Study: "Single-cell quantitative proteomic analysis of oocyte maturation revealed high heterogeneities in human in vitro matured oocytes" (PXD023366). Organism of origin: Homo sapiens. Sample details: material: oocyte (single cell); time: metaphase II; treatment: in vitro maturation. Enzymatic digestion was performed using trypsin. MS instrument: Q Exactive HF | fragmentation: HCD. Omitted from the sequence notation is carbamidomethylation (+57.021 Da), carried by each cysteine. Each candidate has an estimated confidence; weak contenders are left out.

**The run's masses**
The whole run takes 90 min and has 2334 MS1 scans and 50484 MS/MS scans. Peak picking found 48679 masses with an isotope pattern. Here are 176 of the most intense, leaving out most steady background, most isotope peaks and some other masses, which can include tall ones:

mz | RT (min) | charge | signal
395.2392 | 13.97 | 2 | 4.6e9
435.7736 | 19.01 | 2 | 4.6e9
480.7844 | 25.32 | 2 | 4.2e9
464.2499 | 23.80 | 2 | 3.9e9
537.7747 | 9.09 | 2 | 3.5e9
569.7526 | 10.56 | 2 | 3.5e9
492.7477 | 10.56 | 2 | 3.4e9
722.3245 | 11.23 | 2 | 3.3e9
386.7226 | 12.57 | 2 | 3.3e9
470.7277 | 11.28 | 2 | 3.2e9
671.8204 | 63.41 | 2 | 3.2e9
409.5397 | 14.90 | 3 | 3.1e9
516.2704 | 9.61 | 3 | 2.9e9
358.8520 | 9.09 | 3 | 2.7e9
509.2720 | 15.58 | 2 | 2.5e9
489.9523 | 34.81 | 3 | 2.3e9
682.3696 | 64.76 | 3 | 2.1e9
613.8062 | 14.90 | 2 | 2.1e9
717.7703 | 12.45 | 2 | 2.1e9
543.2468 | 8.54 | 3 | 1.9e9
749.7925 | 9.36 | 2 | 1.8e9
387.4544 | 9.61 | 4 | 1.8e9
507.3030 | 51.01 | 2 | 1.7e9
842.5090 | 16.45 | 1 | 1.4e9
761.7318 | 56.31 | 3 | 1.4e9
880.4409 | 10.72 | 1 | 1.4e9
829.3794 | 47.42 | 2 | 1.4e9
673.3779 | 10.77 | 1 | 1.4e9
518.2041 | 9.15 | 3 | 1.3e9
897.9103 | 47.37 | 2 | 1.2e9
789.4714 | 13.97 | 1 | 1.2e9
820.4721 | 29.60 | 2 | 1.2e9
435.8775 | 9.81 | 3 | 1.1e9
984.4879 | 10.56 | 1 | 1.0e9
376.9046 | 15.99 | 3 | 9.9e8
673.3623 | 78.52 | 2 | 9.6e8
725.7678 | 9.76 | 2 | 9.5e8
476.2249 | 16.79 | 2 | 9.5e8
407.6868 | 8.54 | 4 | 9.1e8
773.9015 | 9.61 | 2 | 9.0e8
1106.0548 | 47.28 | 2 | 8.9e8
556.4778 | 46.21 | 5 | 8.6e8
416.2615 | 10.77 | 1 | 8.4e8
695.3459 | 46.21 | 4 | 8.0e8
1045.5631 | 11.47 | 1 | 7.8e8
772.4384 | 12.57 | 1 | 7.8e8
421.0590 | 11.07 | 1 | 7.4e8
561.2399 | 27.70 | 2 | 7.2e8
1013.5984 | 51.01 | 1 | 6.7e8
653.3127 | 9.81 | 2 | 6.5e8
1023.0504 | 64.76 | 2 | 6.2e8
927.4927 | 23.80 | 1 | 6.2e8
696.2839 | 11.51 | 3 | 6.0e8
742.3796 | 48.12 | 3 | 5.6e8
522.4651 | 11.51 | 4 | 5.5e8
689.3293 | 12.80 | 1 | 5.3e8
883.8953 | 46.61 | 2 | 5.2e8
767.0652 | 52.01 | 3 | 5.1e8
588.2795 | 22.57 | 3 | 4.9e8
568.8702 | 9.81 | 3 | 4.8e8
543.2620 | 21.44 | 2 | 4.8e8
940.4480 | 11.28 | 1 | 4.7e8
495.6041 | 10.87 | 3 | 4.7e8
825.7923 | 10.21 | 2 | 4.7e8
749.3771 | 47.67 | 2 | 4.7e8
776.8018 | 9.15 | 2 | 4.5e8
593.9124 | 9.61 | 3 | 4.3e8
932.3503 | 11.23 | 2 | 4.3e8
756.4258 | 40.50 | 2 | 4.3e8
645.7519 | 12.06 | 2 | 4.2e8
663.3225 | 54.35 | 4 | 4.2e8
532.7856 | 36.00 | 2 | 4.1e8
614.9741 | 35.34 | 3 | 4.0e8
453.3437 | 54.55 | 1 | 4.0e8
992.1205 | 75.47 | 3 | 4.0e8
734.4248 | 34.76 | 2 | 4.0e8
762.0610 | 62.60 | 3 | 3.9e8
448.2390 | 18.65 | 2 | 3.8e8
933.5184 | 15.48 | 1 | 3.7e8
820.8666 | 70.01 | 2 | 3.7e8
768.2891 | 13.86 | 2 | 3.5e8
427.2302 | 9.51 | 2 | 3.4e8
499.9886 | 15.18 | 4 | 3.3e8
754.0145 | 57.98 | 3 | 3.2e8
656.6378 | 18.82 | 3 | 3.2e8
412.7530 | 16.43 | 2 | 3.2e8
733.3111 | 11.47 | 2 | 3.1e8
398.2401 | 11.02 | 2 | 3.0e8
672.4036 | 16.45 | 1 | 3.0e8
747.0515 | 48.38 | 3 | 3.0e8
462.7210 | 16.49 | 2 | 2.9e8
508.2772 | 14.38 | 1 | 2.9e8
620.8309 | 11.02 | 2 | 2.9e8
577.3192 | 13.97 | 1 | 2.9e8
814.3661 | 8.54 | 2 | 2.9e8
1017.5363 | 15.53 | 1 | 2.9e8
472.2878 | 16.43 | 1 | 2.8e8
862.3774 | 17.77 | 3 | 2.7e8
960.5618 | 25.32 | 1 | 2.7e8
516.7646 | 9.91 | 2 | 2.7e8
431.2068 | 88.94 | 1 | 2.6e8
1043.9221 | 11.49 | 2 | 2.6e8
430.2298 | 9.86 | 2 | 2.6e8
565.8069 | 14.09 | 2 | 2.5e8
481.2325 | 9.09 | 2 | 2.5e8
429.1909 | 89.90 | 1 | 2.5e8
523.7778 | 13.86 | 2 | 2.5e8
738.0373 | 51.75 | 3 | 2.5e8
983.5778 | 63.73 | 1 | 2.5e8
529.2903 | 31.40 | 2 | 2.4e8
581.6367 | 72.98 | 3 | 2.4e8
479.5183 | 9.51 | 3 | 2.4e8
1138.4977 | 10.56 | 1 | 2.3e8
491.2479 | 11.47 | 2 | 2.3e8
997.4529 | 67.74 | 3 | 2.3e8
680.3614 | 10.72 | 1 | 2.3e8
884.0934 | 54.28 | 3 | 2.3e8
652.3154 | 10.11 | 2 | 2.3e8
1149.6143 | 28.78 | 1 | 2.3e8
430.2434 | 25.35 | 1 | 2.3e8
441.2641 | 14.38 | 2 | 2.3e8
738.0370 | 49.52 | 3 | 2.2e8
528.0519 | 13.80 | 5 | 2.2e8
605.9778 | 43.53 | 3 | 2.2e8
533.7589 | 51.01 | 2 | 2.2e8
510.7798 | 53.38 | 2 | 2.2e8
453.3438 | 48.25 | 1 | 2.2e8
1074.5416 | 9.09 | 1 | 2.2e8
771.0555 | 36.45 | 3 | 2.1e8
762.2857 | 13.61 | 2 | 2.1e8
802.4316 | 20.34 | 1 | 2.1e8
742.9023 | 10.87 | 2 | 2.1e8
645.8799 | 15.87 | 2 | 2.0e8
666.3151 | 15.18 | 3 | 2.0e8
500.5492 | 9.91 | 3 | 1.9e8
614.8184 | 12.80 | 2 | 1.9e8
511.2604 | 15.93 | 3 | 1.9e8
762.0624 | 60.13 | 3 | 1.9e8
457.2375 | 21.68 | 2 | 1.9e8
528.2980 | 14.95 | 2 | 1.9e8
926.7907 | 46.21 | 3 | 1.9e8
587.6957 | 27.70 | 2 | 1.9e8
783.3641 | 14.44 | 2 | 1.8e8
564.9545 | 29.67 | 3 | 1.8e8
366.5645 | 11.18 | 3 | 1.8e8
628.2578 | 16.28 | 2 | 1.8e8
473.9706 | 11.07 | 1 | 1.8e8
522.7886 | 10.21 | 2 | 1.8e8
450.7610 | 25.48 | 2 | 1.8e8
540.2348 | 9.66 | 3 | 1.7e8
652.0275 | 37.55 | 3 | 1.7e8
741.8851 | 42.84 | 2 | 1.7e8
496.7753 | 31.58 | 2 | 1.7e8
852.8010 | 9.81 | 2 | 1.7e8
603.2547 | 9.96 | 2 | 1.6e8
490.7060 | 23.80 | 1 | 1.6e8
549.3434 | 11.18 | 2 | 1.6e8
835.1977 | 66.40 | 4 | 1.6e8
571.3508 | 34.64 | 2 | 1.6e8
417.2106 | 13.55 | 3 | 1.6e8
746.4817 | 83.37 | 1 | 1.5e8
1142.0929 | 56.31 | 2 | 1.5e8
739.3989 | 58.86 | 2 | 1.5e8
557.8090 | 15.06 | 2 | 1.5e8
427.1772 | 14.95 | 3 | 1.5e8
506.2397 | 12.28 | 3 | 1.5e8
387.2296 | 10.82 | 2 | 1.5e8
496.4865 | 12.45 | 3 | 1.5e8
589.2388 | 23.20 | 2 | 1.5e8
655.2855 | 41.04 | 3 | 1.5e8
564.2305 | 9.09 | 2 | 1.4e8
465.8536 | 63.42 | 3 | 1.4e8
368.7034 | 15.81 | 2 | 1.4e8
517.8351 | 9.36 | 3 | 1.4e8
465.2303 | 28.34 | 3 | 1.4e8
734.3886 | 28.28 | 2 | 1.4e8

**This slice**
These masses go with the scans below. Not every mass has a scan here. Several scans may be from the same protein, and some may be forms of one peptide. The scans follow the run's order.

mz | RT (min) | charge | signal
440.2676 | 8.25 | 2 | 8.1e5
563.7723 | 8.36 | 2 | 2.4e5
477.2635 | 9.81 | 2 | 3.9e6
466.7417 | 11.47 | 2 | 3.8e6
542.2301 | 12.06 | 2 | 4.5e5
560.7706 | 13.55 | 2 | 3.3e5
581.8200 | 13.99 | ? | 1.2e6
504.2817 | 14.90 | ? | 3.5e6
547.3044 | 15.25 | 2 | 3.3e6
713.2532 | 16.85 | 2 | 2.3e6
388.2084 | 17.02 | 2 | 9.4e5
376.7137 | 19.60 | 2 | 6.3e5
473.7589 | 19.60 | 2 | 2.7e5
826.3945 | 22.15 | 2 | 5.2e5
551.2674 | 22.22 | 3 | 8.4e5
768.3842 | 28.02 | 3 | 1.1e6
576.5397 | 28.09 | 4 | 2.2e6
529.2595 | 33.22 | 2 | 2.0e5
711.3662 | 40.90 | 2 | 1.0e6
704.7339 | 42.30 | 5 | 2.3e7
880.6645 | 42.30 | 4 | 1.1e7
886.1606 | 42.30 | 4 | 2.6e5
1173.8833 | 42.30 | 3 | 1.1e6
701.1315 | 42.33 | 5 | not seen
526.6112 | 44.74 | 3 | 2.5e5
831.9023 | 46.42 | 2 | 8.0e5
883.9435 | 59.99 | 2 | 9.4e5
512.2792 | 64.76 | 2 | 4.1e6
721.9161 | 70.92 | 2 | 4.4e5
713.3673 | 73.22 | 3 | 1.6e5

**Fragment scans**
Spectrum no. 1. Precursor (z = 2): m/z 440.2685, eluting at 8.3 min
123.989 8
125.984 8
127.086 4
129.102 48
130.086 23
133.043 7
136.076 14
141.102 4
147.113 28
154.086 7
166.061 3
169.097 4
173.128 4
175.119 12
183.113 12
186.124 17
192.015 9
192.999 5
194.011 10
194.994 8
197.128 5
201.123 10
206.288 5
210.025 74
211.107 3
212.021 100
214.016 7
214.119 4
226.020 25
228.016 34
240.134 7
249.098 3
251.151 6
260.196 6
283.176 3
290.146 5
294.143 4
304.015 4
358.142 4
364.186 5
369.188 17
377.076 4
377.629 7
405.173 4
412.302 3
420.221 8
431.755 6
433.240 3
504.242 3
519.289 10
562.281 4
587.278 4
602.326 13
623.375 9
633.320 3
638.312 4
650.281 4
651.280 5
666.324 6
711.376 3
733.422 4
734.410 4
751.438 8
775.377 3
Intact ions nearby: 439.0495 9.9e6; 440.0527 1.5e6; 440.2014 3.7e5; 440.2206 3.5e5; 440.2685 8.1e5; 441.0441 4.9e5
Potential peptides:
#1 KQSLYLK - high
Assigned peaks: y1 = 147.113; y2 = 260.196; y5 = 623.375; y6 = 751.438; b6 = 733.422; y1-H2O = 129.102; y1-NH3 = 130.086; y6-NH3 = 734.410; b2-NH3 = 240.134; b5-H2O = 602.326; p-NH3²⁺ = 431.755; Y immonium = 136.076

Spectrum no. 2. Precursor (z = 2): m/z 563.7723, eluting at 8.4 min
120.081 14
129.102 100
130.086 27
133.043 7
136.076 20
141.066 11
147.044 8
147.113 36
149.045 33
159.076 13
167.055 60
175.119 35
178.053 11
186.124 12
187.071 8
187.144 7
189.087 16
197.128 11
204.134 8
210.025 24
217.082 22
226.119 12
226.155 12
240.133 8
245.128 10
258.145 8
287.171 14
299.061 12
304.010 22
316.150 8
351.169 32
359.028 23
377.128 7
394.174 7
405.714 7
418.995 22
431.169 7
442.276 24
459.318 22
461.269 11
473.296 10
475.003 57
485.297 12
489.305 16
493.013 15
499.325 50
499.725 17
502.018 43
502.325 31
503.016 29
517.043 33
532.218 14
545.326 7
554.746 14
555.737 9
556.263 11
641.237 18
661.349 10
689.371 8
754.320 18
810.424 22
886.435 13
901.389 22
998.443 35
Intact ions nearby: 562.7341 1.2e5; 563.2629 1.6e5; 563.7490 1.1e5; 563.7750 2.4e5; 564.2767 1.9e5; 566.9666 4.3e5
Potential peptides:
#1 KPFICSSCK - high
Assigned peaks: y1 = 147.113; y3 = 394.174; y5 = 641.237; y6 = 754.320; y7 = 901.389; y8 = 998.443; y8²⁺ = 499.725; b2 = 226.155; y1-H2O = 129.102; y1-NH3 = 130.086; F immonium = 120.081; C(cam) immonium = 133.043

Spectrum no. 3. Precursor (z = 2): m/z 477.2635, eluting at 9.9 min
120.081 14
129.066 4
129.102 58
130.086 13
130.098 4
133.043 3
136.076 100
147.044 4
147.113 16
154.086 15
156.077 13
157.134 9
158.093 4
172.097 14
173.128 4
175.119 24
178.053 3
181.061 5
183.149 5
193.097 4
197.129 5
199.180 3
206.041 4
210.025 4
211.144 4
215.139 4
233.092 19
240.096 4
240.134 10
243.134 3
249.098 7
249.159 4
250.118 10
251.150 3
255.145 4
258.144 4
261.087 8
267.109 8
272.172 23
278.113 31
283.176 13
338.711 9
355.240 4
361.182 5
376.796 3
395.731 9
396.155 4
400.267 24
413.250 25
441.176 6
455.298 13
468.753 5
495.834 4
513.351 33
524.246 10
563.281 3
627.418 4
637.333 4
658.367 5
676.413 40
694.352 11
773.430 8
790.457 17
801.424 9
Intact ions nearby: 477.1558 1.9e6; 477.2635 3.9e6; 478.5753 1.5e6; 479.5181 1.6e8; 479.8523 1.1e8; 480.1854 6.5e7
Potential peptides:
#1 YNYLKPR - high
Assigned peaks: y1 = 175.119; y2 = 272.172; y3 = 400.267; y4 = 513.351; y5 = 676.413; y5²⁺ = 338.711; y6 = 790.457; y6²⁺ = 395.731; b2 = 278.113; b3 = 441.176; y1-NH3 = 158.093; y2-NH3 = 255.145; y6-NH3 = 773.430; b2-NH3 = 261.087; a2 = 250.118; p-NH3²⁺ = 468.753; Y immonium = 136.076

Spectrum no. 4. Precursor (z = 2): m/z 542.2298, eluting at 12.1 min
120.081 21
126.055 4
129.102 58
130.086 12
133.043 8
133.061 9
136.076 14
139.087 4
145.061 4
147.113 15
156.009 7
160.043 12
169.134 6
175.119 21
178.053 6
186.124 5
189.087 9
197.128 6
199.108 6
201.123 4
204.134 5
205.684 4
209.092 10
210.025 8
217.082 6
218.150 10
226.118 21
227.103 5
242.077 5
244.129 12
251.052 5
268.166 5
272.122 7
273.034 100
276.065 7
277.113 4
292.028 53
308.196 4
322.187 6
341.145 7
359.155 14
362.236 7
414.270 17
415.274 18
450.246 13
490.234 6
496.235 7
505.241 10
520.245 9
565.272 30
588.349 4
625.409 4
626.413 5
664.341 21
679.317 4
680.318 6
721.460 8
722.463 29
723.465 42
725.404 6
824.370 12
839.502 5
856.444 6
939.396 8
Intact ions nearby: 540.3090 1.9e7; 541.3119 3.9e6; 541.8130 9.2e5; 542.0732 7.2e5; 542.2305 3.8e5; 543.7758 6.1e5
Potential peptides:
#1 GSDCVDQFR - high
Assigned peaks: y1 = 175.119; y2 = 322.187; y3 = 450.246; y4 = 565.272; y5 = 664.341; y6 = 824.370; y7 = 939.396; b2 = 145.061; b3-H2O = 242.077; F immonium = 120.081; C(cam) immonium = 133.043

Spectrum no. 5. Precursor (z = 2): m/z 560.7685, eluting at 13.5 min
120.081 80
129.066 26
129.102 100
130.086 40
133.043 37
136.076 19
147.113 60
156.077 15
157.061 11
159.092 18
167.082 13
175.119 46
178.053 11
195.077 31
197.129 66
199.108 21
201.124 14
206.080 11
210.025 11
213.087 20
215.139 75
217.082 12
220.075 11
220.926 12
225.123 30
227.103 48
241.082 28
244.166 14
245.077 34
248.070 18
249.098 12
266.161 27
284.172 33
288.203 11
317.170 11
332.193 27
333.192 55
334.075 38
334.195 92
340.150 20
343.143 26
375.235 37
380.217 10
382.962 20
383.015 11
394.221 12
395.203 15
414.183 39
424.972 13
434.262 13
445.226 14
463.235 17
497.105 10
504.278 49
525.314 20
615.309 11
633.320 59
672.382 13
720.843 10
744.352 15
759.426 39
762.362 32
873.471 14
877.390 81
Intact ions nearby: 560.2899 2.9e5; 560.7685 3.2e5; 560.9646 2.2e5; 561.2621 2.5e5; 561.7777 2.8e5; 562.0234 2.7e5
Potential peptides:
#1 ELDEEESIR with an M+1 precursor - fairly high
Assigned peaks: y1 = 175.119; y2 = 288.203; y3 = 375.235; y4 = 504.278; y5 = 633.320; y6 = 762.362; y7 = 877.390; y5-H2O = 615.309; y6-H2O = 744.352; b2-H2O = 225.123; b3-H2O = 340.150; a2 = 215.139

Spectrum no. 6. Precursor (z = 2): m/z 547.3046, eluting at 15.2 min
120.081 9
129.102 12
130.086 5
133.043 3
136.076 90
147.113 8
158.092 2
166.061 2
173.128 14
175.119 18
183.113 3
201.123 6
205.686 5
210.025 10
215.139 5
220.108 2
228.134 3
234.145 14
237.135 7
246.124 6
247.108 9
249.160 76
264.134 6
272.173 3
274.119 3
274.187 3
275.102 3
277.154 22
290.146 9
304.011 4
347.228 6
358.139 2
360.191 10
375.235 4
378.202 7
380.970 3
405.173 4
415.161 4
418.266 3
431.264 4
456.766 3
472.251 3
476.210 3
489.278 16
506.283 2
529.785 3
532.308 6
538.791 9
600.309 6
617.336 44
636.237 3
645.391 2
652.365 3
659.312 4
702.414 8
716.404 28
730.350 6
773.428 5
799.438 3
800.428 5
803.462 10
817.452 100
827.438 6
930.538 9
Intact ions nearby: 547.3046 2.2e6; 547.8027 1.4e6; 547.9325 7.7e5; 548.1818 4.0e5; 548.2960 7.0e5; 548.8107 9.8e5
Potential peptides:
#1 YLTVQNTVR - high
Assigned peaks: y1 = 175.119; y2 = 274.187; y3 = 375.235; y4 = 489.278; y5 = 617.336; y6 = 716.404; y7 = 817.452; y8 = 930.538; b2 = 277.154; b3 = 378.202; y1-NH3 = 158.092; y4-NH3 = 472.251; y5-NH3 = 600.309; y7-H2O = 799.438; y7-NH3 = 800.428; y8-H2O²⁺ = 456.766; b3-H2O = 360.191; a2 = 249.160; p-NH3²⁺ = 538.791; int(TV-CO) = 173.128; int(TV-H2O) = 183.113; int(TV) = 201.123; int(LT) = 215.139; int(VQ) = 228.134; Y immonium = 136.076

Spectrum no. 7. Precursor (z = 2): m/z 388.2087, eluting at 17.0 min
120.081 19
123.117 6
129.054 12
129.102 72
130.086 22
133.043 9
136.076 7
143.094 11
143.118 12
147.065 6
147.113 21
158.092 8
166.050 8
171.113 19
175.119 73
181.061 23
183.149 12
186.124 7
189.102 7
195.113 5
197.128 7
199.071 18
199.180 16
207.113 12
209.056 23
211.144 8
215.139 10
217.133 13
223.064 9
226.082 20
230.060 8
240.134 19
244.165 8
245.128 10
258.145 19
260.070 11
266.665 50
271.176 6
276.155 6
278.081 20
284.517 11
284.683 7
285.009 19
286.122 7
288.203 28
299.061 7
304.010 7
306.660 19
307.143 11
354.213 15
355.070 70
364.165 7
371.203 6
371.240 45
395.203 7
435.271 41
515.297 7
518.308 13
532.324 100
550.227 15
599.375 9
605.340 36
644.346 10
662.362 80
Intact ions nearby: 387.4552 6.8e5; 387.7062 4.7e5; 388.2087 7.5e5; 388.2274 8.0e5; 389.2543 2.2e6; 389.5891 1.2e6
Potential peptides: unassigned

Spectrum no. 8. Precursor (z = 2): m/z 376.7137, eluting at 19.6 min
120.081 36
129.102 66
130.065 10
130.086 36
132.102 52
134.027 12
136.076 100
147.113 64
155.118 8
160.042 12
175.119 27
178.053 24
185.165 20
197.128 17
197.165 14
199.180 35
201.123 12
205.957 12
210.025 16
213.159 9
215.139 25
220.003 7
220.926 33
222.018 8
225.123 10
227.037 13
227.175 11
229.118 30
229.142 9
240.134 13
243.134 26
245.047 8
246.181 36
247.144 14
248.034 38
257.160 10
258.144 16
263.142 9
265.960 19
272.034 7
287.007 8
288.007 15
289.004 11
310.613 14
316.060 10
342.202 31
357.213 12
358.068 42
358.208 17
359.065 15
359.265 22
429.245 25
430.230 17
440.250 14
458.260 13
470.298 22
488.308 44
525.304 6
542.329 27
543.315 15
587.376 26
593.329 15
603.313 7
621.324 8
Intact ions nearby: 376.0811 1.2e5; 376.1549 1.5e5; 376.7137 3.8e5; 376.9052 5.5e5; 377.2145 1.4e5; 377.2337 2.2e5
Potential peptides:
#1 LTAATYL - very low
Assigned peaks: y1 = 132.102; b2 = 215.139; b4 = 357.213; b5 = 458.260; b6 = 621.324; b2-H2O = 197.128; b5-H2O = 440.250; b6-H2O = 603.313; a6 = 593.329; Y immonium = 136.076

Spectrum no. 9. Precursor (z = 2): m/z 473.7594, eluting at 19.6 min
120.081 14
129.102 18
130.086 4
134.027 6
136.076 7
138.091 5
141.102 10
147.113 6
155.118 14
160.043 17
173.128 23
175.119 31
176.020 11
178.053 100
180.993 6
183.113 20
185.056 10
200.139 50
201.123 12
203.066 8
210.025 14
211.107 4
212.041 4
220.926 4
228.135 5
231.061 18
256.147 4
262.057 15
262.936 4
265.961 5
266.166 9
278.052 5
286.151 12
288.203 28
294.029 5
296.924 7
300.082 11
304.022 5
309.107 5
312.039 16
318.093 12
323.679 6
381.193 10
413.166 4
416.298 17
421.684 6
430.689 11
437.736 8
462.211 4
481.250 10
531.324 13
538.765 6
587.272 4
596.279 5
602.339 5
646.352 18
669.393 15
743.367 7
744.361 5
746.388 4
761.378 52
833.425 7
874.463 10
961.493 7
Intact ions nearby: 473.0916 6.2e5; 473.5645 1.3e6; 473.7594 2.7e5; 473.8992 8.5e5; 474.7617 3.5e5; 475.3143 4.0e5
Potential peptides:
#1 LSEELLDK - fairly high
Assigned peaks: y1 = 147.113; y6 = 746.388; y7 = 833.425; b2 = 201.123; y1-H2O = 129.102; y1-NH3 = 130.086; b2-H2O = 183.113; a2 = 173.128
Looks chimeric with: NLDDSIDDDKLR/3 at m/z 473.56, with y1 = 175.119; b2 = 228.135; y2 = 288.203; y3 = 416.298; y4 = 531.324; y5 = 646.352; y6 = 761.378; y7 = 874.463; y8 = 961.493

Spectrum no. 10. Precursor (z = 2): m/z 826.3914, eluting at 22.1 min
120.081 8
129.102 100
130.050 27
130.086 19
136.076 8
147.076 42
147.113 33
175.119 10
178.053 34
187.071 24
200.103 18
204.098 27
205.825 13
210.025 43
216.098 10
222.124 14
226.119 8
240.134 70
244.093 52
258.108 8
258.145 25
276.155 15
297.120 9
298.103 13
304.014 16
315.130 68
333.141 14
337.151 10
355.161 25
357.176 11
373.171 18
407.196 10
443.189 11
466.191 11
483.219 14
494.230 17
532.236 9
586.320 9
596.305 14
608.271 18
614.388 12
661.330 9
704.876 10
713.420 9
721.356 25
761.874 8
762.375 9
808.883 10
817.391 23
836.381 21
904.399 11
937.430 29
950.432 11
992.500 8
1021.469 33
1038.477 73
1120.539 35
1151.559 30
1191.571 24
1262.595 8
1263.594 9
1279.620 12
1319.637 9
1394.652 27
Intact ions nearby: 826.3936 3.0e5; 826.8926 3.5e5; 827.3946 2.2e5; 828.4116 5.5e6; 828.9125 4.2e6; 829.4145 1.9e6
Potential peptides:
#1 EKDQLTTDLNSMEK - fairly high
Assigned peaks: y1 = 147.113; y2 = 276.155; y3 = 407.196; y4 = 494.230; y5 = 608.271; y6 = 721.356; y7 = 836.381; y8 = 937.430; y9 = 1038.477; y10 = 1151.559; y11 = 1279.620; y12 = 1394.652; y13²⁺ = 761.874; b2 = 258.145; b3 = 373.171; y1-H2O = 129.102; y1-NH3 = 130.086; y11-NH3 = 1262.595; b2-H2O = 240.134; b3-H2O = 355.161; b4-H2O = 483.219; b5-H2O = 596.305; p-H2O²⁺ = 817.391; int(DQ-CO) = 216.098; int(DQ) = 244.093; int(DQL) = 357.176; y13²⁺ iso1 = 762.375; y11-NH3 iso1 = 1263.594

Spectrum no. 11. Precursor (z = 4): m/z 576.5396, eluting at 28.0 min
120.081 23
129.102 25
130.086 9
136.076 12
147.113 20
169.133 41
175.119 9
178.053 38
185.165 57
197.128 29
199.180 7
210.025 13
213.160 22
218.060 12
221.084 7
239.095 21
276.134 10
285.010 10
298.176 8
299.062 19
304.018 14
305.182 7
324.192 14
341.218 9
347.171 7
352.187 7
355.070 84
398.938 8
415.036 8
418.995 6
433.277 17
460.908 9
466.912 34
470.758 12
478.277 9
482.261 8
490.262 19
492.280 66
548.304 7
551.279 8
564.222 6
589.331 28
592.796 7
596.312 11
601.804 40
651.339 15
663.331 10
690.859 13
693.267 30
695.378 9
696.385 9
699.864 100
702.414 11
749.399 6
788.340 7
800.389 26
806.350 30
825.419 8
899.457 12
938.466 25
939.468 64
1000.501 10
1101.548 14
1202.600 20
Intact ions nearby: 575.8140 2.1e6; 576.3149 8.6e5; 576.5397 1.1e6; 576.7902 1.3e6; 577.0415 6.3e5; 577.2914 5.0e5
Potential peptides:
#1 GCFQAEIVPVTTTVHDDKGTK - high
Assigned peaks: y1 = 147.113; y3 = 305.182; y4 = 433.277; y5 = 548.304; y6 = 663.331; y7 = 800.389; y8 = 899.457; y9 = 1000.501; y10²⁺ = 551.279; y11²⁺ = 601.804; y12²⁺ = 651.339; y13²⁺ = 699.864; y13³⁺ = 466.912; y14²⁺ = 749.399; b2 = 218.060; b5 = 564.222; b6 = 693.267; b7 = 806.350; b10 = 1101.548; y1-H2O = 129.102; y1-NH3 = 130.086; y11-H2O²⁺ = 592.796; y13-H2O²⁺ = 690.859; b7-H2O = 788.340; int(PVT) = 298.176; int(FQA) = 347.171; F immonium = 120.081

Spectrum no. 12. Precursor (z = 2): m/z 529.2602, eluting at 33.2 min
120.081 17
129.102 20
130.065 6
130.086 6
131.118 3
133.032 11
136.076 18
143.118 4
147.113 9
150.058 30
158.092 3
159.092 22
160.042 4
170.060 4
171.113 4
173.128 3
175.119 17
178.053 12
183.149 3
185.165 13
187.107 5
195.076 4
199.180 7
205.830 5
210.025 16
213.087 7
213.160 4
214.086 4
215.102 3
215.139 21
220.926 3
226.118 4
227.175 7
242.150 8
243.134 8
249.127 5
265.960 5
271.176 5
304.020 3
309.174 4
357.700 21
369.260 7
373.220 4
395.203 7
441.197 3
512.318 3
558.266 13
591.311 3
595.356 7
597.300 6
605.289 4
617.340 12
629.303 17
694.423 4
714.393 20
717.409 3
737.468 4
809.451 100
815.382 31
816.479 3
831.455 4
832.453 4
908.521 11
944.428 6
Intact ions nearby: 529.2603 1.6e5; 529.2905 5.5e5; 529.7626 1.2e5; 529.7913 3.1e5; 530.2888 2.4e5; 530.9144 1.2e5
Potential peptides:
#1 LEWAYGYR - high
Assigned peaks: y1 = 175.119; y3 = 395.203; y4 = 558.266; y5 = 629.303; y6 = 815.382; y7 = 944.428; b2 = 243.134; y1-NH3 = 158.092; a2 = 215.139; Y immonium = 136.076; W immonium = 159.092

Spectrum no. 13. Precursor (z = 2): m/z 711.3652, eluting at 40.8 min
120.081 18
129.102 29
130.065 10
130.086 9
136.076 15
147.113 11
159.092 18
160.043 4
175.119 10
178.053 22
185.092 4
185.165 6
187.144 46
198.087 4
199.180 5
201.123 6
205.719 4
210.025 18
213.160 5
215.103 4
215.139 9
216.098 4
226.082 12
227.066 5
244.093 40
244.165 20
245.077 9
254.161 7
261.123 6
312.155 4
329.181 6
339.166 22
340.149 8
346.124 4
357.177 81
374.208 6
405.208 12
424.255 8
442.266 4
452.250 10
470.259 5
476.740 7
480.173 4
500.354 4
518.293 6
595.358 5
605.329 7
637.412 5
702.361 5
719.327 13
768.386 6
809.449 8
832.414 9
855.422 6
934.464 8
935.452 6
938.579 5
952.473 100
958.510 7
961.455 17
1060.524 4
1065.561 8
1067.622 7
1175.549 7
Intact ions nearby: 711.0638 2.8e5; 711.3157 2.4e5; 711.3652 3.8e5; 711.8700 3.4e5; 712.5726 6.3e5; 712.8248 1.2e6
Potential peptides:
#1 QDLIPSYSLGSNK - high
Assigned peaks: y1 = 147.113; y4 = 405.208; y5 = 518.293; y6 = 605.329; y7 = 768.386; y8 = 855.422; y9 = 952.473; y9²⁺ = 476.740; y10 = 1065.561; b2 = 244.093; b3 = 357.177; b4 = 470.259; y1-H2O = 129.102; y1-NH3 = 130.086; y9-H2O = 934.464; y9-NH3 = 935.452; b2-H2O = 226.082; b2-NH3 = 227.066; b3-H2O = 339.166; b3-NH3 = 340.149; b4-H2O = 452.250; a2 = 216.098; a3 = 329.181; a4 = 442.266; p-H2O²⁺ = 702.361; int(PS) = 185.092; int(SL) = 201.123; Y immonium = 136.076

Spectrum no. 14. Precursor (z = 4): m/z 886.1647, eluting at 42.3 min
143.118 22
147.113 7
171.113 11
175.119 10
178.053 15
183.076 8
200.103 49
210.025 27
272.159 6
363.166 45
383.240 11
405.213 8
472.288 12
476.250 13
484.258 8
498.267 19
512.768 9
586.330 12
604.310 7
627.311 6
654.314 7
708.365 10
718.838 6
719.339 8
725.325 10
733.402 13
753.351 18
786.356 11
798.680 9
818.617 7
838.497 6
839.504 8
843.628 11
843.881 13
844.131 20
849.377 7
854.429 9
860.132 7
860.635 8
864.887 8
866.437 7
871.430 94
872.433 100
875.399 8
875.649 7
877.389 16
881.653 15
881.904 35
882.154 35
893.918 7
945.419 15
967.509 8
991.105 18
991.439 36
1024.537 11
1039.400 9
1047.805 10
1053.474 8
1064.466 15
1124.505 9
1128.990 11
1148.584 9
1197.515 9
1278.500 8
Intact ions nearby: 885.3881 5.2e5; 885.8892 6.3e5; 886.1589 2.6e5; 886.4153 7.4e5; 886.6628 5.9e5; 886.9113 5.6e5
Potential peptides:
#1 GLTEGLHGFHVHEFGDNTAGCTSAGPHFNPLSR and a sodium ion in place of a proton (+21.982 Da), position not fixed by the fragments - fairly high
Assigned peaks: y1 = 175.119; y4 = 472.288; y5 = 586.330; y6 = 733.402; y8 = 967.509; y8²⁺ = 484.258; y9 = 1024.537; y9²⁺ = 512.768; y17²⁺ = 893.918; y20²⁺ = 1064.466; y21²⁺ = 1128.990; y22²⁺ = 1197.515; y22³⁺ = 798.680; y24³⁺ = 877.389; y26³⁺ = 945.419; y27³⁺ = 991.105; y29³⁺ = 1047.805; y31³⁺ = 1124.505; y31⁴⁺ = 843.628; b2 = 171.113; b3 = 272.159; b7 = 708.365; b11 = 1148.584; a2 = 143.118; p-H2O⁴⁺ = 881.653; p-NH3⁴⁺ = 881.904; y31⁴⁺ iso1 = 843.881; y31⁴⁺ iso2 = 844.131; p-NH3⁴⁺ iso1 = 882.154; y27³⁺ iso1 = 991.439

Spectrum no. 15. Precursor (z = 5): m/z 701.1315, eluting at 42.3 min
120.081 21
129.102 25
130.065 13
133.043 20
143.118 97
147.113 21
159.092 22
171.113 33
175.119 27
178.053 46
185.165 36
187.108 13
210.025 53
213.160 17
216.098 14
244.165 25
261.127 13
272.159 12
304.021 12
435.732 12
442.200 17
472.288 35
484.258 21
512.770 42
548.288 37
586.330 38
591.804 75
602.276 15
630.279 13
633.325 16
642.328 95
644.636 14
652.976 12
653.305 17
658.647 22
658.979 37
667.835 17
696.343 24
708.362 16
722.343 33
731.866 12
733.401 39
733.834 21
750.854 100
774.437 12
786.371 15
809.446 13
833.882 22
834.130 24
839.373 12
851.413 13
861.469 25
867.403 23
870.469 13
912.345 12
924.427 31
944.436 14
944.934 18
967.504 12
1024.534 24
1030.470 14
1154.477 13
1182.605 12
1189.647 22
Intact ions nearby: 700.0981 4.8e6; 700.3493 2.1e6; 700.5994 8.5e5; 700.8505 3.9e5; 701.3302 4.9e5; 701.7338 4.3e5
Relative to scan 14, the neutral mass is about 40.01 Da lighter. Recurring here: scan 14's y1, y4, y5, y6, y8, y8²⁺, y9 and y9²⁺.
Potential peptides:
#1 GLTEGLHGFHVHEFGDNT[Dehydrated]AGCTSAGPHFNPLSR - fairly high
Assigned peaks: y1 = 175.119; y4 = 472.288; y5 = 586.330; y6 = 733.401; y7²⁺ = 435.732; y8 = 967.504; y8²⁺ = 484.258; y9 = 1024.534; y9²⁺ = 512.770; y10²⁺ = 548.288; y11 = 1182.605; y11²⁺ = 591.804; y12²⁺ = 642.328; y13²⁺ = 722.343; y14²⁺ = 750.854; y15²⁺ = 786.371; b2 = 171.113; b3 = 272.159; b7 = 708.362; b16²⁺ = 867.403; b17²⁺ = 924.427; y12-H2O²⁺ = 633.325; a2 = 143.118; a3 = 244.165; int(SAG) = 216.098; F immonium = 120.081; C(cam) immonium = 133.043

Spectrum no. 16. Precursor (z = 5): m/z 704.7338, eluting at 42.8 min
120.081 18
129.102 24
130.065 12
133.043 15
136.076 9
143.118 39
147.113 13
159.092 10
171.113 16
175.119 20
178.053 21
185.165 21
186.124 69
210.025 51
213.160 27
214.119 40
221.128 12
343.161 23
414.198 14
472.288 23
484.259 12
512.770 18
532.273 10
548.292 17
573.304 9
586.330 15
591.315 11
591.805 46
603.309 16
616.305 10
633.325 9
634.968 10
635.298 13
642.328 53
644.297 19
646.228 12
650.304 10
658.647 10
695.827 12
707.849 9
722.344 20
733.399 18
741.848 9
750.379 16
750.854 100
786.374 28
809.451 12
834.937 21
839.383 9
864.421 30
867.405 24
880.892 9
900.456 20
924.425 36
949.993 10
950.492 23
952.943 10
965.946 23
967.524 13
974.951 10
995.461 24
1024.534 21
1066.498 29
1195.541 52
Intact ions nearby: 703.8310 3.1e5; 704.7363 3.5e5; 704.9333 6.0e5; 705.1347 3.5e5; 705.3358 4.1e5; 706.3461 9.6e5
Relative to scan 15, this peptide measures about 18.01 Da heavier. Shared peaks include scan 15's y9, y9²⁺, y10²⁺, y11²⁺, y12²⁺, y13²⁺, y14²⁺ and y15²⁺.
Potential peptides:
#1 GLTEGLHGFHVHEFGDNTAGCTSAGPHFNPLSR - high
Assigned peaks: y1 = 175.119; y4 = 472.288; y5 = 586.330; y6 = 733.399; y8²⁺ = 484.259; y9 = 1024.534; y9²⁺ = 512.770; y10²⁺ = 548.292; y11²⁺ = 591.805; y12²⁺ = 642.328; y13²⁺ = 722.344; y14²⁺ = 750.854; y15²⁺ = 786.374; b2 = 171.113; b13²⁺ = 707.849; b16²⁺ = 867.405; b17²⁺ = 924.425; b18²⁺ = 974.951; b18³⁺ = 650.304; y8-NH3 = 950.492; y12-H2O²⁺ = 633.325; y14-H2O²⁺ = 741.848; b18-H2O²⁺ = 965.946; a2 = 143.118; F immonium = 120.081; C(cam) immonium = 133.043
Looks chimeric with: NVEAMNFADIER/2 at m/z 704.83, with b2 = 214.119; b3 = 343.161; b4 = 414.198; y4 = 532.273; y5 = 603.309; y6 = 750.379; y7 = 864.421; y8 = 995.461; y9 = 1066.498; y10 = 1195.541

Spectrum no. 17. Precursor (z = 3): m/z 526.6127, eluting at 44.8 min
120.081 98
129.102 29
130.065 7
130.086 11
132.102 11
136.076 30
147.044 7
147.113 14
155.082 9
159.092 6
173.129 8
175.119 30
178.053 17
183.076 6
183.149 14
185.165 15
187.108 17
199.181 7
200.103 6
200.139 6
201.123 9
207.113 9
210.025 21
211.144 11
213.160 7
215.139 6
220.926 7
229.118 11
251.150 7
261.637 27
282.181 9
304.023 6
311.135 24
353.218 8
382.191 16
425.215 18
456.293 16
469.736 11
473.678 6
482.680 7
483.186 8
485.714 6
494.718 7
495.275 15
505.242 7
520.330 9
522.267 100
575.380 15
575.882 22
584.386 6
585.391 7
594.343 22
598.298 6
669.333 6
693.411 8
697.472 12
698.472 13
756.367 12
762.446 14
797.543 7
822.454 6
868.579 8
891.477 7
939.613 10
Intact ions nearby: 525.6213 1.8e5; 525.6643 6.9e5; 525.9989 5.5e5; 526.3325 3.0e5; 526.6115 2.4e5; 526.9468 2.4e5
Potential peptides:
#1 LMHLVVESFPSYR - high
Assigned peaks: y1 = 175.119; y3 = 425.215; y4 = 522.267; y4²⁺ = 261.637; y5 = 669.333; y6 = 756.367; b3 = 382.191; b4 = 495.275; b5 = 594.343; b6 = 693.411; b7 = 822.454; y4-NH3 = 505.242; b8-H2O = 891.477; int(LV-CO) = 185.165; int(VE-CO) = 201.123; int(LV) = 213.160; int(VE) = 229.118; int(HL) = 251.150; F immonium = 120.081; Y immonium = 136.076

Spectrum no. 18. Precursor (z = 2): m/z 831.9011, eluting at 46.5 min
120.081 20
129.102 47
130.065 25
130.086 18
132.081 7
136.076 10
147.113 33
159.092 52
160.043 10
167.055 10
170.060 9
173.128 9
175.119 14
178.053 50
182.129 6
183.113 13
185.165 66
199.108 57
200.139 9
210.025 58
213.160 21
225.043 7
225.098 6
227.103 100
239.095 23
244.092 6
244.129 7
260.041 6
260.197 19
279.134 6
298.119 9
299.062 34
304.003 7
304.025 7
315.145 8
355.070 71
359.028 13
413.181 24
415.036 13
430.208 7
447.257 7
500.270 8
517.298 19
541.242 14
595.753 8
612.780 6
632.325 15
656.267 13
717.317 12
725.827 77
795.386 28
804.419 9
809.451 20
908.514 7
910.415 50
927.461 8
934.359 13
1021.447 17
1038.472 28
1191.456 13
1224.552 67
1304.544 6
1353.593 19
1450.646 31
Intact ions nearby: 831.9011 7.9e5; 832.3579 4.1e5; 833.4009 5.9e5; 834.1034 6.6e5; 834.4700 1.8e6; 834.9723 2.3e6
Potential peptides:
#1 IVPEWQDYDQEIK - fairly high
Assigned peaks: y1 = 147.113; y2 = 260.197; y4 = 517.298; y5 = 632.325; y6 = 795.386; y7 = 910.415; y8 = 1038.472; y9 = 1224.552; y9²⁺ = 612.780; y10 = 1353.593; y11 = 1450.646; y11²⁺ = 725.827; b2 = 213.160; y1-H2O = 129.102; y1-NH3 = 130.086; y4-NH3 = 500.270; y8-NH3 = 1021.447; y11-NH3²⁺ = 717.317; a2 = 185.165; int(PE-CO) = 199.108; int(PE) = 227.103; int(QD) = 244.092; int(WQ) = 315.145; int(PEW) = 413.181; int(PEWQ) = 541.242; int(PEWQD) = 656.267; Y immonium = 136.076; W immonium = 159.092

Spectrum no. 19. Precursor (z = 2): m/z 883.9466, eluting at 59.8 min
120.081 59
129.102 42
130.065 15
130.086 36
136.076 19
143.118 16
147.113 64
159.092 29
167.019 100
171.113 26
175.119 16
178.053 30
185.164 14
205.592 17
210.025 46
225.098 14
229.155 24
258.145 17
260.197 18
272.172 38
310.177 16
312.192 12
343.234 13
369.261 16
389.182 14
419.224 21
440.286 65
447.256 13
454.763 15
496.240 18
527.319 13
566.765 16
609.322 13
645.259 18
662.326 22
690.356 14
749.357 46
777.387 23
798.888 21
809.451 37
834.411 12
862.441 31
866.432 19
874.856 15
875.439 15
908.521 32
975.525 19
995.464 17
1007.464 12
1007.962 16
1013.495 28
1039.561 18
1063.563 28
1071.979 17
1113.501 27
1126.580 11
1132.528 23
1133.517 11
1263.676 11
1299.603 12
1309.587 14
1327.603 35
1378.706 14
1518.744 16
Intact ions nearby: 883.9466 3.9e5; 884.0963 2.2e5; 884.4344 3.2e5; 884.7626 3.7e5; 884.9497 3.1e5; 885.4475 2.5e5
Potential peptides: unassigned
Seems to contain ions of: LVRPEVDVMCTAFHDNEETFLK/3 at m/z 884.09, with y1 = 147.113; y2 = 260.197; b3 = 369.261; b7 = 809.451; b8 = 908.521; y8 = 995.464; b9 = 1039.561; y9 = 1132.528; b13 = 1518.744

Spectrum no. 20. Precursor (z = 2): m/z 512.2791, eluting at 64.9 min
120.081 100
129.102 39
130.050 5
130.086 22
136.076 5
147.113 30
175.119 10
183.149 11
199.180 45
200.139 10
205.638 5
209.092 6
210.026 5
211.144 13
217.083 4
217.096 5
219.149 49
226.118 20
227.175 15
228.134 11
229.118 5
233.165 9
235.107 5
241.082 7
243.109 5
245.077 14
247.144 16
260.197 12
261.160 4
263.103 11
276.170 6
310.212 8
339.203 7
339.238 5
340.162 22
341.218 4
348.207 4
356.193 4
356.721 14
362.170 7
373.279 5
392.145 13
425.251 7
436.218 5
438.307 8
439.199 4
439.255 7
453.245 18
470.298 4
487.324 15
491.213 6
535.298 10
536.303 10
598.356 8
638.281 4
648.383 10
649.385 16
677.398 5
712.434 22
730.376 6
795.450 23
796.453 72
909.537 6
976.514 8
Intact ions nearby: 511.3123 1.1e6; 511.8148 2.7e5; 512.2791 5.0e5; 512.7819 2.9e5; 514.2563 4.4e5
Potential peptides:
#1 EVLPQYFK - medium
#2 LEMYNILK - very low
Assigned peaks for the leading candidate: y1 = 147.113; b2 = 229.118; b4 = 439.255; b6 = 730.376; y1-H2O = 129.102; y1-NH3 = 130.086; y2-H2O = 276.170; int(VLP) = 310.212; int(LPQ) = 339.203; int(QYF) = 439.199; F immonium = 120.081; Y immonium = 136.076
Looks chimeric with: LIFLNFVR/2 at m/z 511.31, with y1 = 175.119; b2 = 227.175; b4 = 487.324; y4 = 535.298; y5 = 648.383; y6 = 795.450

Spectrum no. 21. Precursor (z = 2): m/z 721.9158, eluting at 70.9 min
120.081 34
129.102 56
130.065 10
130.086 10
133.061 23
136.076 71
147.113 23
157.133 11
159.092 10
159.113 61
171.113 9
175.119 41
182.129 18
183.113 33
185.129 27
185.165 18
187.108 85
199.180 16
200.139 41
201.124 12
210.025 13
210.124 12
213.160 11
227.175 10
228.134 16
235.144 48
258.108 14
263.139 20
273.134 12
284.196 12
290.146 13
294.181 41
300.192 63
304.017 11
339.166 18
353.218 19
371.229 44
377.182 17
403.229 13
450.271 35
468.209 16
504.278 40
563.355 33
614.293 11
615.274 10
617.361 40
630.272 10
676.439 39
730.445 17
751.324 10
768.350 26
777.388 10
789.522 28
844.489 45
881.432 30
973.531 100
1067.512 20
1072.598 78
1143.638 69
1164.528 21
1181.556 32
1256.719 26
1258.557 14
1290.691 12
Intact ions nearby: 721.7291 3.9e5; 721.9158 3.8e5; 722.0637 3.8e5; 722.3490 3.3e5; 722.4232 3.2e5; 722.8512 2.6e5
Potential peptides:
#1 SVLAVENLLTLDR - high
Assigned peaks: y1 = 175.119; y2 = 290.146; y3 = 403.229; y4 = 504.278; y5 = 617.361; y6 = 730.445; y7 = 844.489; y8 = 973.531; y9 = 1072.598; y10 = 1143.638; y11 = 1256.719; b2 = 187.108; b3 = 300.192; b4 = 371.229; b4-H2O = 353.218; a2 = 159.113; int(LA-CO) = 157.133; int(AV) = 171.113; int(LA) = 185.129; int(VL-CO) = 185.165; int(LL-CO) = 199.180; int(VL) = 213.160; int(LL) = 227.175; int(VLA) = 284.196
Looks chimeric with: QVQEFLKDGDDVIIIGVFK/3 at m/z 721.73, with y1 = 147.113; b2 = 228.134; y2 = 294.181; y4 = 450.271; y5 = 563.355; y6 = 676.439; y7 = 789.522; y12 = 1290.691

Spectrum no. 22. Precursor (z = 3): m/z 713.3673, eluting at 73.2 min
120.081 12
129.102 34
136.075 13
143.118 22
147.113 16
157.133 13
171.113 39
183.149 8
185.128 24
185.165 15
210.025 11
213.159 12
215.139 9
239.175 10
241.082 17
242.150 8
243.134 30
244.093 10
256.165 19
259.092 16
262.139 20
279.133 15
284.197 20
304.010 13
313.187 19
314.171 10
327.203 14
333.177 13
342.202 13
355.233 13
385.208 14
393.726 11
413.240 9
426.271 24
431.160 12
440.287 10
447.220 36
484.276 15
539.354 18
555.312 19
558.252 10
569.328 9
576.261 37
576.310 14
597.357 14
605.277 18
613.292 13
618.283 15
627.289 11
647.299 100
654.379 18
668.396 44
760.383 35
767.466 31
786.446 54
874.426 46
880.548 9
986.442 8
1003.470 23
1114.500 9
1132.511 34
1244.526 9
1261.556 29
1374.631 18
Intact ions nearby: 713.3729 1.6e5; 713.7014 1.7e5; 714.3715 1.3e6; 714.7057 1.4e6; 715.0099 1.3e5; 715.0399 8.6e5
Potential peptides:
#1 IAQFLSDIPETVPLSTVNR and a calcium ion in place of two protons (+37.947 Da), position not fixed by the fragments - low
Assigned peaks: y5 = 576.310; y7 = 786.446; y7²⁺ = 393.726; b2 = 185.128; b3 = 313.187; a2 = 157.133; F immonium = 120.081

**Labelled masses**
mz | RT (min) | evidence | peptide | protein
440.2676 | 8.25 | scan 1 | KQSLYLK | TACC3
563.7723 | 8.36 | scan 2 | KPFICSSCK | ZNF840P
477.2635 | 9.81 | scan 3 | YNYLKPR | ATP5ME
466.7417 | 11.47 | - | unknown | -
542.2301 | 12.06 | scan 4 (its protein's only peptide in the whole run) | GSDCVDQFR | CHCHD4 (rests on one peptide)
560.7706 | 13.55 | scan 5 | ELDEEESIR with an M+1 precursor | KIFBP
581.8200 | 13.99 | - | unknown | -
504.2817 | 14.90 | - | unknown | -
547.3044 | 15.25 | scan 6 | YLTVQNTVR | ACOT9
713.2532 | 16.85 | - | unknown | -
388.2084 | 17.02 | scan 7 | unknown | -
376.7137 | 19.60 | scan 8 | LTAATYL (only a guess) | PIK3C2A, if the peptide is right
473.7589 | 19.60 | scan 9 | LSEELLDK | CYP20A1
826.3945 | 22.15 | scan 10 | EKDQLTTDLNSMEK | TACC3
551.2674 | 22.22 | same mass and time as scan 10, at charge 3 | EKDQLTTDLNSMEK | TACC3
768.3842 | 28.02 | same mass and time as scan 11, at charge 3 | GCFQAEIVPVTTTVHDDKGTK | ACAA1
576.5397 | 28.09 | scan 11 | GCFQAEIVPVTTTVHDDKGTK | ACAA1
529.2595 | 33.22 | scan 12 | LEWAYGYR | EML4
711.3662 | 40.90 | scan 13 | QDLIPSYSLGSNK | KIF13B
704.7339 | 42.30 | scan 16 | GLTEGLHGFHVHEFGDNTAGCTSAGPHFNPLSR | SOD1
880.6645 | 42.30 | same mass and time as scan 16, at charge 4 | GLTEGLHGFHVHEFGDNTAGCTSAGPHFNPLSR | SOD1
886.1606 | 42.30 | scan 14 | GLTEGLHGFHVHEFGDNTAGCTSAGPHFNPLSR, carrying a sodium ion in place of a proton (+21.982 Da) at an undetermined site | SOD1
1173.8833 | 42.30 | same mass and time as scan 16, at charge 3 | GLTEGLHGFHVHEFGDNTAGCTSAGPHFNPLSR | SOD1
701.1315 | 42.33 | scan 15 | GLTEGLHGFHVHEFGDNT[Dehydrated]AGCTSAGPHFNPLSR | SOD1
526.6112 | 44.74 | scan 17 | LMHLVVESFPSYR | QNG1
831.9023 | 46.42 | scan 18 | IVPEWQDYDQEIK | UGGT1
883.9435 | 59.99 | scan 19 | unknown | -
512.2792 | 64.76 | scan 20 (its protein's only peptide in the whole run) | EVLPQYFK (uncertain) | HSF4, if the peptide is right (rests on one peptide)
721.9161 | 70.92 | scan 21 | SVLAVENLLTLDR | KIF13B
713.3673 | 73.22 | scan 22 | IAQFLSDIPETVPLSTVNR and a calcium ion in place of two protons (+37.947 Da), position not fixed by the fragments (only a guess) | ACAA1, if the peptide is right

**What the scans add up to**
- Scans 1 and 10: 2 peptides of Transforming acidic coiled-coil-containing protein 3 (TACC3, Q9Y6A5). These scans cover residues 556-562 and 707-720 of its 838 residues.
- Scans 13 and 21: 2 peptides of Kinesin-like protein KIF13B (KIF13B, Q9NQT8). These scans cover residues 1346-1358 and 1393-1405 of its 1826 residues.